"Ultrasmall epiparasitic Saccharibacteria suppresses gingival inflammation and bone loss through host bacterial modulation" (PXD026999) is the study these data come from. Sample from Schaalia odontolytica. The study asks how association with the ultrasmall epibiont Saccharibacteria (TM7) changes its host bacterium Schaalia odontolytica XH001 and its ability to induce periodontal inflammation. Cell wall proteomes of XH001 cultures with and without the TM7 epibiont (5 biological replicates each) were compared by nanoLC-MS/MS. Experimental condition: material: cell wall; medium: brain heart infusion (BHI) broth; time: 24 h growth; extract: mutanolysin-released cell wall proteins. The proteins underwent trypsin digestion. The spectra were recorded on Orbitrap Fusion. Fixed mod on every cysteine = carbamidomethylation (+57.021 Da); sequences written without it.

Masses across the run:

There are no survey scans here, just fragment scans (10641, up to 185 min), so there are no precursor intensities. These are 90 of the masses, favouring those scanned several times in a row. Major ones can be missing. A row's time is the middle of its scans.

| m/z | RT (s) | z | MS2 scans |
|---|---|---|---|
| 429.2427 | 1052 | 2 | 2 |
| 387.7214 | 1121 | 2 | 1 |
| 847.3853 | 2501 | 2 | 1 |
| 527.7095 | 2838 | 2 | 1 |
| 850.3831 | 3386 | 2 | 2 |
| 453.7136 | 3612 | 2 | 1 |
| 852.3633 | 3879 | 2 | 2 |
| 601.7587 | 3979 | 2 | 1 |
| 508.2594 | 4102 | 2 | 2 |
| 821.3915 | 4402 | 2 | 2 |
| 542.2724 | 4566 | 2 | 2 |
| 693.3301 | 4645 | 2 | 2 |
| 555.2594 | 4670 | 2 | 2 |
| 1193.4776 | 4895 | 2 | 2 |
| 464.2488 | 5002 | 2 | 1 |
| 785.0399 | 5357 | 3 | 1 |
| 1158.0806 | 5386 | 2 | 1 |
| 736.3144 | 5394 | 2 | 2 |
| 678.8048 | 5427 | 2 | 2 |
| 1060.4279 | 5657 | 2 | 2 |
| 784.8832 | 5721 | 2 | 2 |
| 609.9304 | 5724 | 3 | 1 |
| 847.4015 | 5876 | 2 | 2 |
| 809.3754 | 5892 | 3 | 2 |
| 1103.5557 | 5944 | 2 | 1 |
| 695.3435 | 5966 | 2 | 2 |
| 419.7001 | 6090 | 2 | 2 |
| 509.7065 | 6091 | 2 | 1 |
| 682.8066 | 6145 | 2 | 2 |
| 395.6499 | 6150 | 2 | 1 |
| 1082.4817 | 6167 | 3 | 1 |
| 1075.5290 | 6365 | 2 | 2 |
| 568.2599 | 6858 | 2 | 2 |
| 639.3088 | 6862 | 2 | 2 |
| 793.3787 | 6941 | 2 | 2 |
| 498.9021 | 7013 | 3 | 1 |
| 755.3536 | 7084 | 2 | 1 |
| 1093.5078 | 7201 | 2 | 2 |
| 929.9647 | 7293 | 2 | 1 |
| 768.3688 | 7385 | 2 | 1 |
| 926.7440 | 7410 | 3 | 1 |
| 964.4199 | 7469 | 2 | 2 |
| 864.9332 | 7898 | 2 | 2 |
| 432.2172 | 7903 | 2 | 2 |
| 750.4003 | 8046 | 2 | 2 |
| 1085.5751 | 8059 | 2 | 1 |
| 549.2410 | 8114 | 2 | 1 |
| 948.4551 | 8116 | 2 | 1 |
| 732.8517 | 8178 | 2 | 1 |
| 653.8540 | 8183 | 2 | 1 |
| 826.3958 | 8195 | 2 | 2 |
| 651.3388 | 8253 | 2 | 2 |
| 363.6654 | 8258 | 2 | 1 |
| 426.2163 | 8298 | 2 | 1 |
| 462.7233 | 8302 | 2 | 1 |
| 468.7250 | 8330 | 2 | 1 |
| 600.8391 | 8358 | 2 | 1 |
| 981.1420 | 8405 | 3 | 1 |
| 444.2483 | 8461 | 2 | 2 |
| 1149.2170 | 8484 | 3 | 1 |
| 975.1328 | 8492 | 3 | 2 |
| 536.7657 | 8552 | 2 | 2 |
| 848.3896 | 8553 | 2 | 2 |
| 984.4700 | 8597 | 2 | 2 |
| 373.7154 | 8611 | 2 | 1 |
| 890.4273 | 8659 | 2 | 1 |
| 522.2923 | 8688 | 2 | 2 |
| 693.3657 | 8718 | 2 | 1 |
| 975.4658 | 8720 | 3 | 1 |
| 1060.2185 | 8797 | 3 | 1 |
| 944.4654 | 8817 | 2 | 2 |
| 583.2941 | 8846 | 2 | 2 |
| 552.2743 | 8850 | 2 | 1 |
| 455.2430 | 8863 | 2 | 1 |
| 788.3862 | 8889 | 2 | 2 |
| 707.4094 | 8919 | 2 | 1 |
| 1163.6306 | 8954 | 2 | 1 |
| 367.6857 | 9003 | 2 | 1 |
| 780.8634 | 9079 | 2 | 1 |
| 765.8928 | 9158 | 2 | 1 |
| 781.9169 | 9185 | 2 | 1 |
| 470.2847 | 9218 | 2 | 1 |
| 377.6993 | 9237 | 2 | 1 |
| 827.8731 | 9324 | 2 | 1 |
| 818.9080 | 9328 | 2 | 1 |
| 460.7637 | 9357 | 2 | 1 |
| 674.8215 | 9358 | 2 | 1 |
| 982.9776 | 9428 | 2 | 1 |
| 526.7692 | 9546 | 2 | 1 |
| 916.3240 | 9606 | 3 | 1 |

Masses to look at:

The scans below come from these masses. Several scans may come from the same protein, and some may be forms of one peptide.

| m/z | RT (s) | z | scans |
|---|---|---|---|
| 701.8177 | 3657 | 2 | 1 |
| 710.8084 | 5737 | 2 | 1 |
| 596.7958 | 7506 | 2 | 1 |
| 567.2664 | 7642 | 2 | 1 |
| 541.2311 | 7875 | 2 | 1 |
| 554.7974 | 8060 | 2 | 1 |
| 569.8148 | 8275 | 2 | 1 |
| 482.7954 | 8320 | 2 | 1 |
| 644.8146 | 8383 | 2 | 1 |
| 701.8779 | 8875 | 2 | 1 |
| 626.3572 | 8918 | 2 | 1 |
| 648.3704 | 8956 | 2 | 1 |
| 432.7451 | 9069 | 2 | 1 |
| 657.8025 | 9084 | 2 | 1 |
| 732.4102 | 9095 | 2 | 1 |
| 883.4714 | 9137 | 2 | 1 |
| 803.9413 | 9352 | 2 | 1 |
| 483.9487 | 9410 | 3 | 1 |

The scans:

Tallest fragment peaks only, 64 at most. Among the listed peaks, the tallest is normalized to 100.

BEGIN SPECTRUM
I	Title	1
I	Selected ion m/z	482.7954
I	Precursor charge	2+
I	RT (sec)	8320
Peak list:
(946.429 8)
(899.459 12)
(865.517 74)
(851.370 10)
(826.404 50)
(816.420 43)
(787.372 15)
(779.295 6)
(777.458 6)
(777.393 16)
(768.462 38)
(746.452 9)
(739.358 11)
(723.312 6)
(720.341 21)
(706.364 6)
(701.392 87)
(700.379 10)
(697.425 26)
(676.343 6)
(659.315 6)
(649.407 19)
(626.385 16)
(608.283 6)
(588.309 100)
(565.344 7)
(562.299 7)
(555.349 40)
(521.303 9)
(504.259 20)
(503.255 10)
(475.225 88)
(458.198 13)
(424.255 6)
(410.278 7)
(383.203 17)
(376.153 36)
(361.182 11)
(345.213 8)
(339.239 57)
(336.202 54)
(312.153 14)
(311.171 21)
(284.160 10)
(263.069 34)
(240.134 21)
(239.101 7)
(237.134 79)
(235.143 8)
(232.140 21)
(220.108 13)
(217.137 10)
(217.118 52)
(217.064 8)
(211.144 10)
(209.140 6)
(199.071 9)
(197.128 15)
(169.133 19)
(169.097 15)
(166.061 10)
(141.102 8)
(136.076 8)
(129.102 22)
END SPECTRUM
Call: VPAAAPLKPT
Estimated confidence: confident, 99%
Other contenders: none in contention
Source protein: Uncharacterized protein (APY09_02135, A0A0V8RYZ1)
Interpreted peaks:
865.52: y9
339.24: int. PLK
217.12: y2
555.35: y5
768.46: y8
697.43: y7
311.17: int. PAAA
240.13: int. PAA
169.13: a2
626.39: y6
197.13: b2
345.21: y3
410.28: int. APLK
424.26: y9-H2O(2+)

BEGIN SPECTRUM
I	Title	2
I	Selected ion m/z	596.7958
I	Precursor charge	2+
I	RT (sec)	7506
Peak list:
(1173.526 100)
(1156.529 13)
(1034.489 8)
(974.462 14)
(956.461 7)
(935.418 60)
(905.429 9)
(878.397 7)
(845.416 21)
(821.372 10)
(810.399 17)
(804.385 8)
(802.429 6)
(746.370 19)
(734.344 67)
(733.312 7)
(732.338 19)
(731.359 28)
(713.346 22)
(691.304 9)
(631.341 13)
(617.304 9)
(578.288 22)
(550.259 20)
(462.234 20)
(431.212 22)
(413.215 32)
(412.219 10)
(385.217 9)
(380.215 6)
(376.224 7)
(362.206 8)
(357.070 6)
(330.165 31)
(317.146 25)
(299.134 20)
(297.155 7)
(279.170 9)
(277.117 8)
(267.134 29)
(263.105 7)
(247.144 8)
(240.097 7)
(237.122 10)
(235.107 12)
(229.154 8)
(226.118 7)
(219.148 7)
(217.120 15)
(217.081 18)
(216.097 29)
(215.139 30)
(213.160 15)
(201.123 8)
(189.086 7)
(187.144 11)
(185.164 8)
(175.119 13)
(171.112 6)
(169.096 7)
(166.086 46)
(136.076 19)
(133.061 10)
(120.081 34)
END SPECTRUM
Call: VSLESTNPAGAF
Estimated confidence: likely, 75%
Other contenders: none in contention
Source protein: Uncharacterized protein (APY09_02135, A0A0V8RYZ1), if the peptide is right
Interpreted peaks:
166.09: y1
120.08: immonium F
731.36: b7
713.35: b7-H2O
462.23: y5
810.40: b8-H2O
237.12: y2
617.30: b6
169.10: b2-H2O
956.46: b10

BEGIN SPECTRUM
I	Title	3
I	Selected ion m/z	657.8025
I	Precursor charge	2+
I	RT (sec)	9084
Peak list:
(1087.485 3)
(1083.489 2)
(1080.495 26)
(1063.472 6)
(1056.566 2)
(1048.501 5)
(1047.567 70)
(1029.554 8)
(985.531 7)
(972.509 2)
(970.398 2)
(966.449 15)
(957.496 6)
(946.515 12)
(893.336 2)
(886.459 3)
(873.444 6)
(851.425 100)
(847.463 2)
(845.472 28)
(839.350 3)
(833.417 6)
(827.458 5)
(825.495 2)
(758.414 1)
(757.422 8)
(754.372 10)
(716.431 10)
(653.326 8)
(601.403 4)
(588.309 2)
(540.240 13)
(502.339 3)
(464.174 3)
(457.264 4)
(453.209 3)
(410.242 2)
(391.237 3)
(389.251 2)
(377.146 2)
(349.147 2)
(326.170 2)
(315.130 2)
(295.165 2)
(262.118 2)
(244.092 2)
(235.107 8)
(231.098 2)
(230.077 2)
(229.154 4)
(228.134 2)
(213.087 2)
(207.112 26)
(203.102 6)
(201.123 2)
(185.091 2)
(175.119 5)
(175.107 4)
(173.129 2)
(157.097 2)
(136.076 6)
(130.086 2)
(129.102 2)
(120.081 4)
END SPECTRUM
Call: SFNDPTLSYDR
Estimated confidence: confident, 99%
Other contenders: none in contention
Source protein: Phosphoribosyl-ATP diphosphatase (APY09_07575, A0A0V8RQT3)
Interpreted peaks:
851.43: y7
1080.50: y9
207.11: a2
966.45: y8
540.24: y4
754.37: y6
235.11: b2
653.33: y5
136.08: immonium Y
1063.47: y9-NH3
833.42: y7-H2O
175.12: y1
120.08: immonium F
464.17: b4
453.21: y3
230.08: int. ND
262.12: int. FN
185.09: int. DP-CO
377.15: int. FND
349.15: b3
201.12: int. LS
173.13: int. LS-CO
213.09: int. DP

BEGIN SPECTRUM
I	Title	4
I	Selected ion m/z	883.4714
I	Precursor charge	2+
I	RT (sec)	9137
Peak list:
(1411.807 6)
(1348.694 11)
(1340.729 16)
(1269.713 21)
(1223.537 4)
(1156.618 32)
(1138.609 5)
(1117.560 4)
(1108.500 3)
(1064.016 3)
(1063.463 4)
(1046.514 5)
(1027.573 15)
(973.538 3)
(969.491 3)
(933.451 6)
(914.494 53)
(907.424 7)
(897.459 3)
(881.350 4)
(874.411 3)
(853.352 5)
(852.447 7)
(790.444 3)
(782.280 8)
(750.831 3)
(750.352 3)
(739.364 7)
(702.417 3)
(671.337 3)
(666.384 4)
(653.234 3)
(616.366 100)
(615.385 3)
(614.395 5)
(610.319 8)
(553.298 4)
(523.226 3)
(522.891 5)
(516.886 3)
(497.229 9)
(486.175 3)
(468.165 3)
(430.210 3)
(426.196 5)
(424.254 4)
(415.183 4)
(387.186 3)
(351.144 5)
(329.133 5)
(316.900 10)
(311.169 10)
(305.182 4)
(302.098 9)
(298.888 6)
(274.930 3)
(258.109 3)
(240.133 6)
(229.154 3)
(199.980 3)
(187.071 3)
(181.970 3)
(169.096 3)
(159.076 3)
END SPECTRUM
Call: GEPAAAIELPDGQIVTGK
Estimated confidence: probable, 90%
Other contenders: none in contention
Source protein: UPF0371 protein APY09_04930 (APY09_04930, A0A0V8RRU5)
Interpreted peaks:
914.49: y9
1156.62: y11
1269.71: y12
1340.73: y13
1027.57: y10
311.17: int. PAAA
497.23: b6
610.32: b7
852.45: b9
739.36: b8
240.13: int. PAA
426.20: b5
1046.51: b11-H2O
1138.61: y11-H2O
553.30: int. PAAAIE
305.18: y3
424.25: int. PAAAI
702.42: y7
187.07: b2
897.46: y9-NH3
790.44: y16(2+)
159.08: a2

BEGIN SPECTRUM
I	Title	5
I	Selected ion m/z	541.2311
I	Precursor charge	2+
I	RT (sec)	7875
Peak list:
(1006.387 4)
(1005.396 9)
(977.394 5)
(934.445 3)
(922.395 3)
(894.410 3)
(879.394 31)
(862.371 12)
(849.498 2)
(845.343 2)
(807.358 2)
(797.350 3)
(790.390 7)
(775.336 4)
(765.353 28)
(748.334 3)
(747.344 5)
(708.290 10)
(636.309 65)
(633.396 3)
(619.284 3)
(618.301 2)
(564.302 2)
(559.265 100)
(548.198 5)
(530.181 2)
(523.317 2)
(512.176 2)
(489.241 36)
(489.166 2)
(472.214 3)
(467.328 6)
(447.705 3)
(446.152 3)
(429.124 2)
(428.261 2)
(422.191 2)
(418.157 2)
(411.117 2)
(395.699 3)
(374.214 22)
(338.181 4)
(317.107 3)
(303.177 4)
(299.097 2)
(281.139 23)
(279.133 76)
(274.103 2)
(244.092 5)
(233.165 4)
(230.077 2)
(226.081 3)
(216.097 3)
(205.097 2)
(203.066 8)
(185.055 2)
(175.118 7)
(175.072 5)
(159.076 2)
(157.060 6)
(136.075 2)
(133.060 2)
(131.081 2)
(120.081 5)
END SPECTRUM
Call: SDNEFDAQR
Estimated confidence: confident, 99%
Other contenders: none in contention
Source protein: Uncharacterized protein (APY09_02135, A0A0V8RYZ1)
Interpreted peaks:
636.31: y5
489.24: y4
879.39: y7
765.35: y6
374.21: y3
862.37: y7-NH3
203.07: b2
175.12: y1
175.07: a2
977.39: y8-NH3
120.08: immonium F
244.09: int. NE
747.34: y6-H2O
303.18: y2
317.11: b3
216.10: int. NE-CO
226.08: int. NE-H2O
446.15: b4
619.28: y5-NH3
472.21: y4-NH3
429.12: b4-NH3
230.08: int. DN
185.06: b2-H2O
299.10: b3-H2O
418.16: a4
618.30: y5-H2O

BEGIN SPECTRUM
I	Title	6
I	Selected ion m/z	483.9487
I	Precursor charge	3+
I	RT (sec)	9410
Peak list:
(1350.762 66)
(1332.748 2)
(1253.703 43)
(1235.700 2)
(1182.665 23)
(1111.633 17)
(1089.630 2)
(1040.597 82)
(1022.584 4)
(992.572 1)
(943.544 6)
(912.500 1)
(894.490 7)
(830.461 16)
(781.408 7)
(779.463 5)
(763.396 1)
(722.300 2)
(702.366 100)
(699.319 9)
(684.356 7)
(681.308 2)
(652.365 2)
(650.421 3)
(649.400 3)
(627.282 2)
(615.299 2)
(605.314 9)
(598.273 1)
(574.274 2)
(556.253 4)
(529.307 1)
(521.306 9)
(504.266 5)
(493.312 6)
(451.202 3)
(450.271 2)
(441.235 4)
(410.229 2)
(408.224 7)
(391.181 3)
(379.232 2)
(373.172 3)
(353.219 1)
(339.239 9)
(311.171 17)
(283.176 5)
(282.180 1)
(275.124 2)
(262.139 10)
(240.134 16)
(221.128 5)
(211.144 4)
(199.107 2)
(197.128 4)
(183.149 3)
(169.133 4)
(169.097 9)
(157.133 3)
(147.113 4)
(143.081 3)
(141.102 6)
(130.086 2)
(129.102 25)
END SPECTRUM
Against scan 1, the neutral mass is about 485.25 Da heavier. Shared peaks include that scan's b2. Moved by the same mass: scan 1's y2 to 702.37 (y6 here), y3 to 830.46 (y7 here), y5 to 1040.60 (y9 here), y6 to 1111.63 (y10 here), y7 to 1182.67 (y11 here).
Call: VPAAAPLKPTIEDK
Estimated confidence: confident, 99%
Other contenders: none in contention
Source protein: Uncharacterized protein (APY09_02135, A0A0V8RYZ1)
Interpreted peaks:
702.37: y6
1040.60: y9
1350.76: y13
1253.70: y12
129.10: y1-H2O
1182.67: y11
311.17: int. PAAA
1111.63: y10
240.13: int. PAA
830.46: y7
262.14: y2
169.10: int. PA
605.31: y5
339.24: int. PLK
521.31: int. PAAAPL
684.36: y6-H2O
408.22: int. PAAAP
943.54: y8
141.10: int. PA-CO
504.27: y4
441.24: int. PTIE
1022.58: y9-H2O
169.13: a2
147.11: y1
211.14: int. PL
197.13: b2
391.18: y3
373.17: y3-H2O
650.42: int. PLKPTI
183.15: int. PL-CO
143.08: int. AA
1332.75: y13-H2O
1235.70: y12-H2O
652.37: b13(2+)
130.09: y1-NH3
199.11: int. PT
282.18: int. APL
353.22: int. AAPL

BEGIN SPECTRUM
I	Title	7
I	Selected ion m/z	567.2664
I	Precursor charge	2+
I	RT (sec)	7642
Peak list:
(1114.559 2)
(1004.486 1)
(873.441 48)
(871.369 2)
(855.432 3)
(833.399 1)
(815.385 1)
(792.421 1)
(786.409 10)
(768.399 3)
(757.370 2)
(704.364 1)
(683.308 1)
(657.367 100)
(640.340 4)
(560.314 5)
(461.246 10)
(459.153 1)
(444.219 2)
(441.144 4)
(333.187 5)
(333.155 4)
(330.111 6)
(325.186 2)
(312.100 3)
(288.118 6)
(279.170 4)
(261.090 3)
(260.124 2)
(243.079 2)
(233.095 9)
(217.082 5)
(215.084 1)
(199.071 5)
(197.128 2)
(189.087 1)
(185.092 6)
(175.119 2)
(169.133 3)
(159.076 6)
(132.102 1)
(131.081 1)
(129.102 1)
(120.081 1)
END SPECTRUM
Call: EMSEPVQSAR
Estimated confidence: confident, 99%
Other contenders: none in contention
Source protein: UPF0371 protein APY09_04930 (APY09_04930, A0A0V8RRU5)
Interpreted peaks:
657.37: y6
873.44: y8
461.25: y4
786.41: y7
233.10: a2
159.08: int. SA
330.11: b3-H2O
560.31: y5
199.07: int. SE-H2O
333.19: y3
217.08: int. SE
640.34: y6-NH3
855.43: y8-H2O
768.40: y7-H2O
169.13: int. PV-CO
261.09: b2
243.08: b2-H2O
175.12: y1
325.19: int. PVQ
197.13: int. PV
444.22: y4-NH3
131.08: int. SA-CO
189.09: int. SE-CO
459.15: b4-H2O
1004.49: y9

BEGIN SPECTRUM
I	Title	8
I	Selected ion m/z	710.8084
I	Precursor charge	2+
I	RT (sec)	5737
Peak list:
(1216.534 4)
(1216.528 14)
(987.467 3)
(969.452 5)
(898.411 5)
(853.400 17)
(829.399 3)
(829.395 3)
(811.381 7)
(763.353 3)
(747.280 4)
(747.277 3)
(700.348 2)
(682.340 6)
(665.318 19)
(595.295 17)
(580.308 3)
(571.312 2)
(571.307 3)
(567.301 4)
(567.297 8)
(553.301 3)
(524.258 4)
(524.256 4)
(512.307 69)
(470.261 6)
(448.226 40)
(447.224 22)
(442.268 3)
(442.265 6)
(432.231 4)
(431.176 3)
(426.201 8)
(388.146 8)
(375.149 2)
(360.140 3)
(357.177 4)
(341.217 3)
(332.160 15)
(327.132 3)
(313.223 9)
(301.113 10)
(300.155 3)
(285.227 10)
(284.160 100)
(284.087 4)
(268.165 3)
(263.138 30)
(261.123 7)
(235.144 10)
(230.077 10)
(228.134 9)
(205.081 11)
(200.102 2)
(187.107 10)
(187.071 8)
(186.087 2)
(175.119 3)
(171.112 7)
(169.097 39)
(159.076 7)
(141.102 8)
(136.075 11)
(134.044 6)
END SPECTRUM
Call: GLGLETEESANDAD
Estimated confidence: probable, 90%
Other contenders: none in contention
Source protein: Phosphoribosyl-ATP diphosphatase (APY09_07575, A0A0V8RQT3)
Interpreted peaks:
205.08: y2
228.13: b3
313.22: a4
187.07: y2-H2O
811.38: b8-H2O
171.11: b2
470.26: b5
134.04: y1
682.34: b7-H2O
442.27: a5
898.41: b9-H2O
969.45: b10-H2O
1216.53: b12
341.22: b4
553.30: b6-H2O
829.40: b8
987.47: b10
571.31: b6
700.35: b7

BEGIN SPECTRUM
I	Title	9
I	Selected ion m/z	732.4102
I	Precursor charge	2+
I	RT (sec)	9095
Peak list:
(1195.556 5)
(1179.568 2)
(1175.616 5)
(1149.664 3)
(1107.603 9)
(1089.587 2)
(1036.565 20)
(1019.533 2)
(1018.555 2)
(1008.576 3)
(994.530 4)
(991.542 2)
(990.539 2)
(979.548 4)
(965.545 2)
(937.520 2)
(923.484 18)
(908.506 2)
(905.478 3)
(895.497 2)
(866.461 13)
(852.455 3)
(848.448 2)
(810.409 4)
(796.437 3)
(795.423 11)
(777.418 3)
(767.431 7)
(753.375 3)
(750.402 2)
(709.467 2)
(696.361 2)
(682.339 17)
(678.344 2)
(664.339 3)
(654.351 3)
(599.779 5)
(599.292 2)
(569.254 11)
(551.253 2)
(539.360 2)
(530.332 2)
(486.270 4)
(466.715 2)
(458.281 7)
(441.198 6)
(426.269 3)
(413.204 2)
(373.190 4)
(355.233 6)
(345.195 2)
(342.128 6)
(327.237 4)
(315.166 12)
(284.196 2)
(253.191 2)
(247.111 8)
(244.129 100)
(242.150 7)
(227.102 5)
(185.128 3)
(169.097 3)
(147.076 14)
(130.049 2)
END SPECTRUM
Call: LAGLPDEVQLLAPQ
Estimated confidence: confident, 99%
Other contenders: none in contention
Source protein: UPF0371 protein APY09_04930 (APY09_04930, A0A0V8RRU5)
Interpreted peaks:
244.13: y2
1036.57: b10
923.48: b9
682.34: int. PDEVQL
147.08: y1
315.17: y3
569.25: int. PDEVQ
795.42: b8
767.43: a8
242.15: b3
441.20: int. PDEV
342.13: int. PDE
355.23: b4
227.10: y2-NH3
327.24: a4
777.42: b8-H2O
169.10: int. AP
426.27: int. QLLA
905.48: b9-H2O
185.13: b2
1008.58: a10
130.05: y1-NH3
696.36: b7
1018.56: b10-H2O
678.34: b7-H2O
1019.53: b10-NH3

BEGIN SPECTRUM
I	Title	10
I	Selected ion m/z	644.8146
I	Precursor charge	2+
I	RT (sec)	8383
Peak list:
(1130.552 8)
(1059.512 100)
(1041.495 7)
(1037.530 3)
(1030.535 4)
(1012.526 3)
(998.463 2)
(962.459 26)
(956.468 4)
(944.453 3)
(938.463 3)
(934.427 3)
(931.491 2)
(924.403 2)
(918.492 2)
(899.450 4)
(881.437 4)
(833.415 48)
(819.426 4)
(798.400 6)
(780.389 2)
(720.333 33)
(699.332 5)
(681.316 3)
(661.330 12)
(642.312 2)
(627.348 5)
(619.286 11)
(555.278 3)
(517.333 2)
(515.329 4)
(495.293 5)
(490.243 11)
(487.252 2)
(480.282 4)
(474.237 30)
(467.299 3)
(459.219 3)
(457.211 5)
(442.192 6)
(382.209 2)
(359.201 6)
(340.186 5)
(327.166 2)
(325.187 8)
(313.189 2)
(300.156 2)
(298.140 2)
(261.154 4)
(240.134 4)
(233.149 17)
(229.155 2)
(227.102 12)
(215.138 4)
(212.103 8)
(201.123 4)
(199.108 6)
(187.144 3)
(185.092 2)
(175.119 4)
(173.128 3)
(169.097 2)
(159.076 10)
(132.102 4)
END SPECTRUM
Call: SAAPEITEMPSR
Estimated confidence: confident, 99%
Other contenders: none in contention
Source protein: Uncharacterized protein (APY09_02135, A0A0V8RYZ1)
Interpreted peaks:
1059.51: y9
833.42: y7
720.33: y6
962.46: y8
227.10: int. PE
619.29: y5
490.24: y4
159.08: b2
1130.55: y10
212.10: b3-H2O
1041.50: y9-H2O
199.11: int. PE-CO
359.20: y3
340.19: int. PEI
240.13: int. AAP
175.12: y1
215.14: int. IT
944.45: y8-H2O
187.14: int. IT-CO
298.14: int. APE
327.17: b4
169.10: int. AP
185.09: int. PS

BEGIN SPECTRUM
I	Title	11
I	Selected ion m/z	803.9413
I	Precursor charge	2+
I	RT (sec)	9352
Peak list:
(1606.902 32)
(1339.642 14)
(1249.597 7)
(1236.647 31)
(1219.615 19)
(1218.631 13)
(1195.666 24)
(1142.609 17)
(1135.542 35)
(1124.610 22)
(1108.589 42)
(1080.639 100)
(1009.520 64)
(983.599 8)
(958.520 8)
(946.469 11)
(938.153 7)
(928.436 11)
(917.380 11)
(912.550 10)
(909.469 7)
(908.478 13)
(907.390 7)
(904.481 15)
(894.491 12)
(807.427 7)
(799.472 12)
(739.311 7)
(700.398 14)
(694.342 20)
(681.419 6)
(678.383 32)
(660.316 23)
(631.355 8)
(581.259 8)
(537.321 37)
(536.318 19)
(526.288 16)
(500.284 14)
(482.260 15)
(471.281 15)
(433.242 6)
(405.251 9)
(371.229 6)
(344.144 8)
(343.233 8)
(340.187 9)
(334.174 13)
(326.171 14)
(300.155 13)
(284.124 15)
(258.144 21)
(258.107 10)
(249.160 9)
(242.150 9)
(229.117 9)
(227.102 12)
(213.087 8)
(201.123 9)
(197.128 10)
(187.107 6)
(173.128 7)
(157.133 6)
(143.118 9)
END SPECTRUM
Call: SLGIQVTTEPVYATK
Estimated confidence: confident, 99%
Other contenders: none in contention
Source protein: UPF0371 protein APY09_04930 (APY09_04930, A0A0V8RRU5)
Interpreted peaks:
1009.52: y9
1108.59: y10
678.38: y6
1236.65: y11
258.14: b3
1219.62: y11-NH3
482.26: y4
326.17: int. EPV
334.17: int. VYA
908.48: y8
1218.63: y11-H2O
201.12: b2
343.23: a4
807.43: y7
173.13: a2
371.23: b4

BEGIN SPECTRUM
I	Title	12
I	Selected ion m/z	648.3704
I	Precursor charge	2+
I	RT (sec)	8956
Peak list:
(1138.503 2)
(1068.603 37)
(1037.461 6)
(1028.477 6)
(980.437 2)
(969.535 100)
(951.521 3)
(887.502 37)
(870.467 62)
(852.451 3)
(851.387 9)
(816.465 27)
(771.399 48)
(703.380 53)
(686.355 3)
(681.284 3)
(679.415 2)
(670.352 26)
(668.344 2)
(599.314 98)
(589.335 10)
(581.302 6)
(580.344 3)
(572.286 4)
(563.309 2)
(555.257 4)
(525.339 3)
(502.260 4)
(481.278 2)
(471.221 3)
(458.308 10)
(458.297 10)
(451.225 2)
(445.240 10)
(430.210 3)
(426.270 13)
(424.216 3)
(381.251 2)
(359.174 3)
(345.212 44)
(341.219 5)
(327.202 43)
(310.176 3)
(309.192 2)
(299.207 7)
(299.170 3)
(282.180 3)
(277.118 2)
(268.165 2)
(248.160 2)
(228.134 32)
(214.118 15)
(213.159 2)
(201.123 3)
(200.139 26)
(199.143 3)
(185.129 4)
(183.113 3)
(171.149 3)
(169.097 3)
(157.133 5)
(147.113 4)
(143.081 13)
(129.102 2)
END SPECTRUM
Call: NLVVVTAPGPGSGK
Estimated confidence: confident, 99%
Other contenders: none in contention
Source protein: UPF0371 protein APY09_04930 (APY09_04930, A0A0V8RRU5)
Interpreted peaks:
969.54: y11
599.31: y7
870.47: y10
771.40: y9
327.20: b3
1068.60: y12
228.13: b2
200.14: a2
670.35: y8
426.27: b4
445.24: y5
299.21: a3
581.30: y7-H2O
502.26: y6
147.11: y1
169.10: int. AP
951.52: y11-H2O
310.18: b3-NH3
199.14: int. VV
201.12: int. VT
852.45: y10-H2O
171.15: int. VV-CO
183.11: int. VT-H2O
525.34: b5
213.16: int. LV
309.19: b3-H2O
129.10: y1-H2O
679.42: b7-H2O

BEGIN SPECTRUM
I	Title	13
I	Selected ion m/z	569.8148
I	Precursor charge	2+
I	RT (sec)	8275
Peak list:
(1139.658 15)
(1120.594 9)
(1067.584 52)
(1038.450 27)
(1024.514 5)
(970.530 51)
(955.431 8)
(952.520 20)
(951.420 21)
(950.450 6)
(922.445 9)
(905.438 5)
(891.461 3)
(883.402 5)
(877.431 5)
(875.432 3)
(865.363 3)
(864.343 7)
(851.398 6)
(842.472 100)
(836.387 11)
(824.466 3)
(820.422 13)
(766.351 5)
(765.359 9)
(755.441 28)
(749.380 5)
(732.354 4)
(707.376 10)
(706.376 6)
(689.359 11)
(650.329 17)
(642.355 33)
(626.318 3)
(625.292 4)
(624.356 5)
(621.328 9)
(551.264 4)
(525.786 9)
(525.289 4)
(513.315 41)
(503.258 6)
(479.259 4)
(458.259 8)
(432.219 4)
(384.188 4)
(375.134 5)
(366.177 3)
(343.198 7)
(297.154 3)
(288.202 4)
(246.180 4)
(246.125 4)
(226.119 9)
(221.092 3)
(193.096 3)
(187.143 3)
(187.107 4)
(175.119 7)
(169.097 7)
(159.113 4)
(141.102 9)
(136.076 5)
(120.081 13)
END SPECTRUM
Call: APQSIEPIQR
Estimated confidence: confident, 99%
Other contenders: none in contention
Source protein: UPF0371 protein APY09_04930 (APY09_04930, A0A0V8RRU5)
Interpreted peaks:
842.47: y7
1067.58: y9
970.53: y8
513.32: y4
642.36: y5
755.44: y6
952.52: y8-H2O
226.12: int. PQ
141.10: a2
525.79: y9-NH3(2+)
175.12: y1
169.10: b2
525.29: y9-H2O(2+)
479.26: b5-H2O
384.19: b4
297.15: b3
824.47: y7-H2O
366.18: b4-H2O
626.32: b6

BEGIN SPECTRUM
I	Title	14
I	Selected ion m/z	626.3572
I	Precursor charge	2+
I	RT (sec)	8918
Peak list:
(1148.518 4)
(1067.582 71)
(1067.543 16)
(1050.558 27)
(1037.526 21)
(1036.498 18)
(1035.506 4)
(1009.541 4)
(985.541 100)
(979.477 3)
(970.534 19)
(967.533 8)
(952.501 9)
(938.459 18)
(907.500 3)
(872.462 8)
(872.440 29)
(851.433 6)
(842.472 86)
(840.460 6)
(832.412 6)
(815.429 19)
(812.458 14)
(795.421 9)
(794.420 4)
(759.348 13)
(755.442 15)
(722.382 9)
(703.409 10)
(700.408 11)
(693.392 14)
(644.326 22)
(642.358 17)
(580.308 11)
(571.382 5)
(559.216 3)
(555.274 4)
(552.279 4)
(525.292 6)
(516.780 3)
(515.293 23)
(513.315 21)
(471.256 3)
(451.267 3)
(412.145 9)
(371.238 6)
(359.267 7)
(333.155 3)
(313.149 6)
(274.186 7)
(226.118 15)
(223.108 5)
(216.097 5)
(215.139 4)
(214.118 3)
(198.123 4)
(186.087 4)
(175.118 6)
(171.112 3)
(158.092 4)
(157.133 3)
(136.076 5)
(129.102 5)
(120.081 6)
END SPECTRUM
Against scan 13, the neutral mass is about 113.08 Da heavier. Shared peaks include that scan's y1, y4, y5, y6, y7, y8 and y9.
Call: LAPQSIEPIQR
Estimated confidence: confident, 99%
Other contenders: none in contention
Source protein: UPF0371 protein APY09_04930 (APY09_04930, A0A0V8RRU5)
Interpreted peaks:
842.47: y7
1067.58: y9
1050.56: y9-NH3
513.32: y4
970.53: y8
642.36: y5
755.44: y6
722.38: b7-NH3
175.12: y1
525.29: y9-H2O(2+)
313.15: int. PQS
158.09: y1-NH3
555.27: int. PQSIE
157.13: a2

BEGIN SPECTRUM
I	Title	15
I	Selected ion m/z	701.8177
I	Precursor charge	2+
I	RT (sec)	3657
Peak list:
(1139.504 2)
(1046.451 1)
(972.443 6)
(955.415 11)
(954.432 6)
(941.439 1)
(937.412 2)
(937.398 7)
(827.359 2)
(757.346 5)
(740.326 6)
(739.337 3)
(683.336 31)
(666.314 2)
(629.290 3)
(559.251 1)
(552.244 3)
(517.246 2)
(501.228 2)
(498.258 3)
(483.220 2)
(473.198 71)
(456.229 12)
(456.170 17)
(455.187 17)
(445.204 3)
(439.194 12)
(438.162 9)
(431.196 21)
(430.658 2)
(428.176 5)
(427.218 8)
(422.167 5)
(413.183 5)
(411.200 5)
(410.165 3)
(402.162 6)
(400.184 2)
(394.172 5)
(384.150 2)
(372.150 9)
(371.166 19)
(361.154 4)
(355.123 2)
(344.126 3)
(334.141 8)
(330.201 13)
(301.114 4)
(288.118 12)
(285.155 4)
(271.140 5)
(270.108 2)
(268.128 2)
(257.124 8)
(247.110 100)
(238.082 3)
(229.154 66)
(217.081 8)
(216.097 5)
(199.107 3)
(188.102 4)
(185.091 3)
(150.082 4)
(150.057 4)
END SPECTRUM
Call: NTPTSNTQGAPSPM
Estimated confidence: confident, 99%
Other contenders: none in contention
Source protein: Phosphoribosyl-ATP diphosphatase (APY09_07575, A0A0V8RQT3)
Interpreted peaks:
247.11: y2
431.20: y4
955.42: b10-NH3
257.12: int. QGA
334.14: y3
954.43: b10-H2O
972.44: b10
413.18: y4-H2O
216.10: b2
285.16: a3
188.10: a2
150.06: y1
629.29: int. PTSNTQ
1139.50: b12-NH3
501.23: b5
483.22: b5-H2O
400.18: int. PTSN
827.36: b8-NH3
559.25: y6

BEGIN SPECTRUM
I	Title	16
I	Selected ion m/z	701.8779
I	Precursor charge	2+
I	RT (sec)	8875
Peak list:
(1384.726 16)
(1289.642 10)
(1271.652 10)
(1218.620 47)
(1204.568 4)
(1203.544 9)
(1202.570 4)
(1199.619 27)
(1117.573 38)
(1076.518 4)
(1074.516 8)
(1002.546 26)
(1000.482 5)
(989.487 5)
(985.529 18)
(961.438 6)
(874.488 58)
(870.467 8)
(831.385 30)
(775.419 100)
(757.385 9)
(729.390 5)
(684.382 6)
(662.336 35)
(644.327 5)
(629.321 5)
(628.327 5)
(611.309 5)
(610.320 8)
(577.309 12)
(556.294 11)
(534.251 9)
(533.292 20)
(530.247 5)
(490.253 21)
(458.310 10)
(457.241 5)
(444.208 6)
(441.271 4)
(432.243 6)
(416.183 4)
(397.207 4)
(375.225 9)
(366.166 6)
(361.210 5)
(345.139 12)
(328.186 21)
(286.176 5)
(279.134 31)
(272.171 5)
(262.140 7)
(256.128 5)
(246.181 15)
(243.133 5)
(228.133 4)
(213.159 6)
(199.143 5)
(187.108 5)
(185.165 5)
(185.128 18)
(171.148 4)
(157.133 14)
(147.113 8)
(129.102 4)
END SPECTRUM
Call: LATDQVLETADVK
Estimated confidence: confident, 99%
Other contenders: none in contention
Source protein: Large ribosomal subunit protein bL35 (rpmI, A0A2I1I067)
Interpreted peaks:
775.42: y7
874.49: y8
1218.62: y11
1117.57: y10
662.34: y6
1002.55: y9
533.29: y5
185.13: b2
246.18: y2
157.13: a2
345.14: int. TDQ
1271.65: y12-H2O
610.32: b6-H2O
147.11: y1
444.21: int. TDQV
432.24: y4
213.16: int. VL
286.18: b3
243.13: int. LE
611.31: b6-NH3
361.21: y3
185.17: int. VL-CO
644.33: y6-H2O
628.33: b6
129.10: y1-H2O
228.13: int. QV

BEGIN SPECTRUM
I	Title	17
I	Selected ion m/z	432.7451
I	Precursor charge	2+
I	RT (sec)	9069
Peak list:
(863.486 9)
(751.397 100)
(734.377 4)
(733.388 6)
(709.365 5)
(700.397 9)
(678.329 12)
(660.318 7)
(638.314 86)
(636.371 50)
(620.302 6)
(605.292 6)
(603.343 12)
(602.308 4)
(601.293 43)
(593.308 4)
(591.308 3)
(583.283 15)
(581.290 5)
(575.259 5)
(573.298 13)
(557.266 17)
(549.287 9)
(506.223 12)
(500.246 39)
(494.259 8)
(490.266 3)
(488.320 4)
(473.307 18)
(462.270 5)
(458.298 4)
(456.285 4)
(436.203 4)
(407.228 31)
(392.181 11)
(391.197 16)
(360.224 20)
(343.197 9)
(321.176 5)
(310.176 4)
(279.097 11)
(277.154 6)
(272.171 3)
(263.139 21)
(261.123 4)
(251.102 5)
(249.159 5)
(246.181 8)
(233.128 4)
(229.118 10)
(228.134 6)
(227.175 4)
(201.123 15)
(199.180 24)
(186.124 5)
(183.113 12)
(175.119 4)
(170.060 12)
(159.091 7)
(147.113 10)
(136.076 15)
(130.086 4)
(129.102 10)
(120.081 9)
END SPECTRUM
Call: ILGSSPYK
Estimated confidence: confident, 99%
Other contenders: none in contention
Source protein: UPF0371 protein APY09_04930 (APY09_04930, A0A0V8RRU5)
Interpreted peaks:
751.40: y7
638.31: y6
407.23: y3
199.18: a2
136.08: immonium Y
147.11: y1
129.10: y1-H2O
494.26: y4
733.39: y7-H2O
620.30: y6-H2O
581.29: y5
227.18: b2
734.38: y7-NH3
310.18: y2
130.09: y1-NH3

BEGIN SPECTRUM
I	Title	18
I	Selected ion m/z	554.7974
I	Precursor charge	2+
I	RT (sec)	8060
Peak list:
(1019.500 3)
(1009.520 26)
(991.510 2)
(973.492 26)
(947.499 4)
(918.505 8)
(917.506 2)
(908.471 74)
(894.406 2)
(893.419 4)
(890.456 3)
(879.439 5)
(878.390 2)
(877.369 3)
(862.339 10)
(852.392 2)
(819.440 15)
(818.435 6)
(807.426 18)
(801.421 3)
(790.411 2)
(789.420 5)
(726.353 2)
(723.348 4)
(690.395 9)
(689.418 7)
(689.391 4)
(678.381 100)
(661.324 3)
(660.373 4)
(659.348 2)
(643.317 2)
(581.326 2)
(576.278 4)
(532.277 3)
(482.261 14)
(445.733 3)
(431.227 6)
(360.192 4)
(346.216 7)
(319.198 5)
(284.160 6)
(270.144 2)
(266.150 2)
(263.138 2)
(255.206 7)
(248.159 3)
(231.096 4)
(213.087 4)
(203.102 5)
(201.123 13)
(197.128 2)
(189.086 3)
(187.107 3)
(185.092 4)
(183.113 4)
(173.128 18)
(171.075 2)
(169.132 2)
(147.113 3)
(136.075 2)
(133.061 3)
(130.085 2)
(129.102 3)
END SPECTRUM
Relative to scan 11, this peptide measures about 498.29 Da lighter. Recurring here: scan 11's y4, y6, y7, y8 and y9.
Call: VTTEPVYATK
Estimated confidence: confident, 99%
Other contenders: none in contention
Source protein: UPF0371 protein APY09_04930 (APY09_04930, A0A0V8RRU5)
Interpreted peaks:
678.38: y6
908.47: y8
1009.52: y9
807.43: y7
173.13: a2
482.26: y4
201.12: b2
284.16: b3-H2O
431.23: int. PVYA
203.10: int. TT
789.42: y7-H2O
319.20: y3
231.10: int. TE
183.11: b2-H2O
660.37: y6-H2O
213.09: int. TE-H2O
360.19: int. PVY
185.09: int. TT-H2O
248.16: y2
532.28: int. PVYAT
147.11: y1
445.73: y8-H2O(2+)
890.46: y8-H2O
129.10: y1-H2O
197.13: int. PV
169.13: int. PV-CO
263.14: int. VY
136.08: immonium Y
581.33: y5
991.51: y9-H2O
130.09: y1-NH3

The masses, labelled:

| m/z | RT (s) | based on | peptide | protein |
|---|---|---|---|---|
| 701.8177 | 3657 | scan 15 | NTPTSNTQGAPSPM | Phosphoribosyl-ATP diphosphatase (A0A0V8RQT3) |
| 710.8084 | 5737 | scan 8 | GLGLETEESANDAD | Phosphoribosyl-ATP diphosphatase (A0A0V8RQT3) |
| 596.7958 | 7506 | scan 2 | VSLESTNPAGAF (uncertain) | Uncharacterized protein (A0A0V8RYZ1), if the peptide is right |
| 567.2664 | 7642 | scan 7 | EMSEPVQSAR | UPF0371 protein APY09_04930 (A0A0V8RRU5) |
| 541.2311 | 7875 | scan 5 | SDNEFDAQR | Uncharacterized protein (A0A0V8RYZ1) |
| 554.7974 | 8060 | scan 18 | VTTEPVYATK | UPF0371 protein APY09_04930 (A0A0V8RRU5) |
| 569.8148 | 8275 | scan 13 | APQSIEPIQR | UPF0371 protein APY09_04930 (A0A0V8RRU5) |
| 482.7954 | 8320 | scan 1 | VPAAAPLKPT | Uncharacterized protein (A0A0V8RYZ1) |
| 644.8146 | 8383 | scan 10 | SAAPEITEMPSR | Uncharacterized protein (A0A0V8RYZ1) |
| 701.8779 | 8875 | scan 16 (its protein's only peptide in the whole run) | LATDQVLETADVK | rpmI (rests on one peptide) |
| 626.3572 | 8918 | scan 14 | LAPQSIEPIQR | UPF0371 protein APY09_04930 (A0A0V8RRU5) |
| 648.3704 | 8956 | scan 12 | NLVVVTAPGPGSGK | UPF0371 protein APY09_04930 (A0A0V8RRU5) |
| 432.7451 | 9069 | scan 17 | ILGSSPYK | UPF0371 protein APY09_04930 (A0A0V8RRU5) |
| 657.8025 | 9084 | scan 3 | SFNDPTLSYDR | Phosphoribosyl-ATP diphosphatase (A0A0V8RQT3) |
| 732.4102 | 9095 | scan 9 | LAGLPDEVQLLAPQ | UPF0371 protein APY09_04930 (A0A0V8RRU5) |
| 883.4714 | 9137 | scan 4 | GEPAAAIELPDGQIVTGK | UPF0371 protein APY09_04930 (A0A0V8RRU5) |
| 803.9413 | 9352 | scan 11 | SLGIQVTTEPVYATK | UPF0371 protein APY09_04930 (A0A0V8RRU5) |
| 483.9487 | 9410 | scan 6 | VPAAAPLKPTIEDK | Uncharacterized protein (A0A0V8RYZ1) |

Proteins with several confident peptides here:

- Scans 1, 5, 6 and 10: 4 peptides of Uncharacterized protein (APY09_02135, A0A0V8RYZ1). These scans cover residues 2-10, 64-77 and 402-413 of its 595 residues. Scan 2 may belong here too.
- Scans 3, 8 and 15: 3 peptides of Phosphoribosyl-ATP diphosphatase (APY09_07575, A0A0V8RQT3). These scans cover residues 5-18, 34-44 and 157-170 of its 170 residues.
- Scans 4, 7, 9, 11, 12, 13, 14, 17 and 18: 9 peptides of UPF0371 protein APY09_04930 (APY09_04930, A0A0V8RRU5). These scans cover residues 171-184, 270-277, 319-328, 357-374, 393-413 and 476-490 of its 496 residues.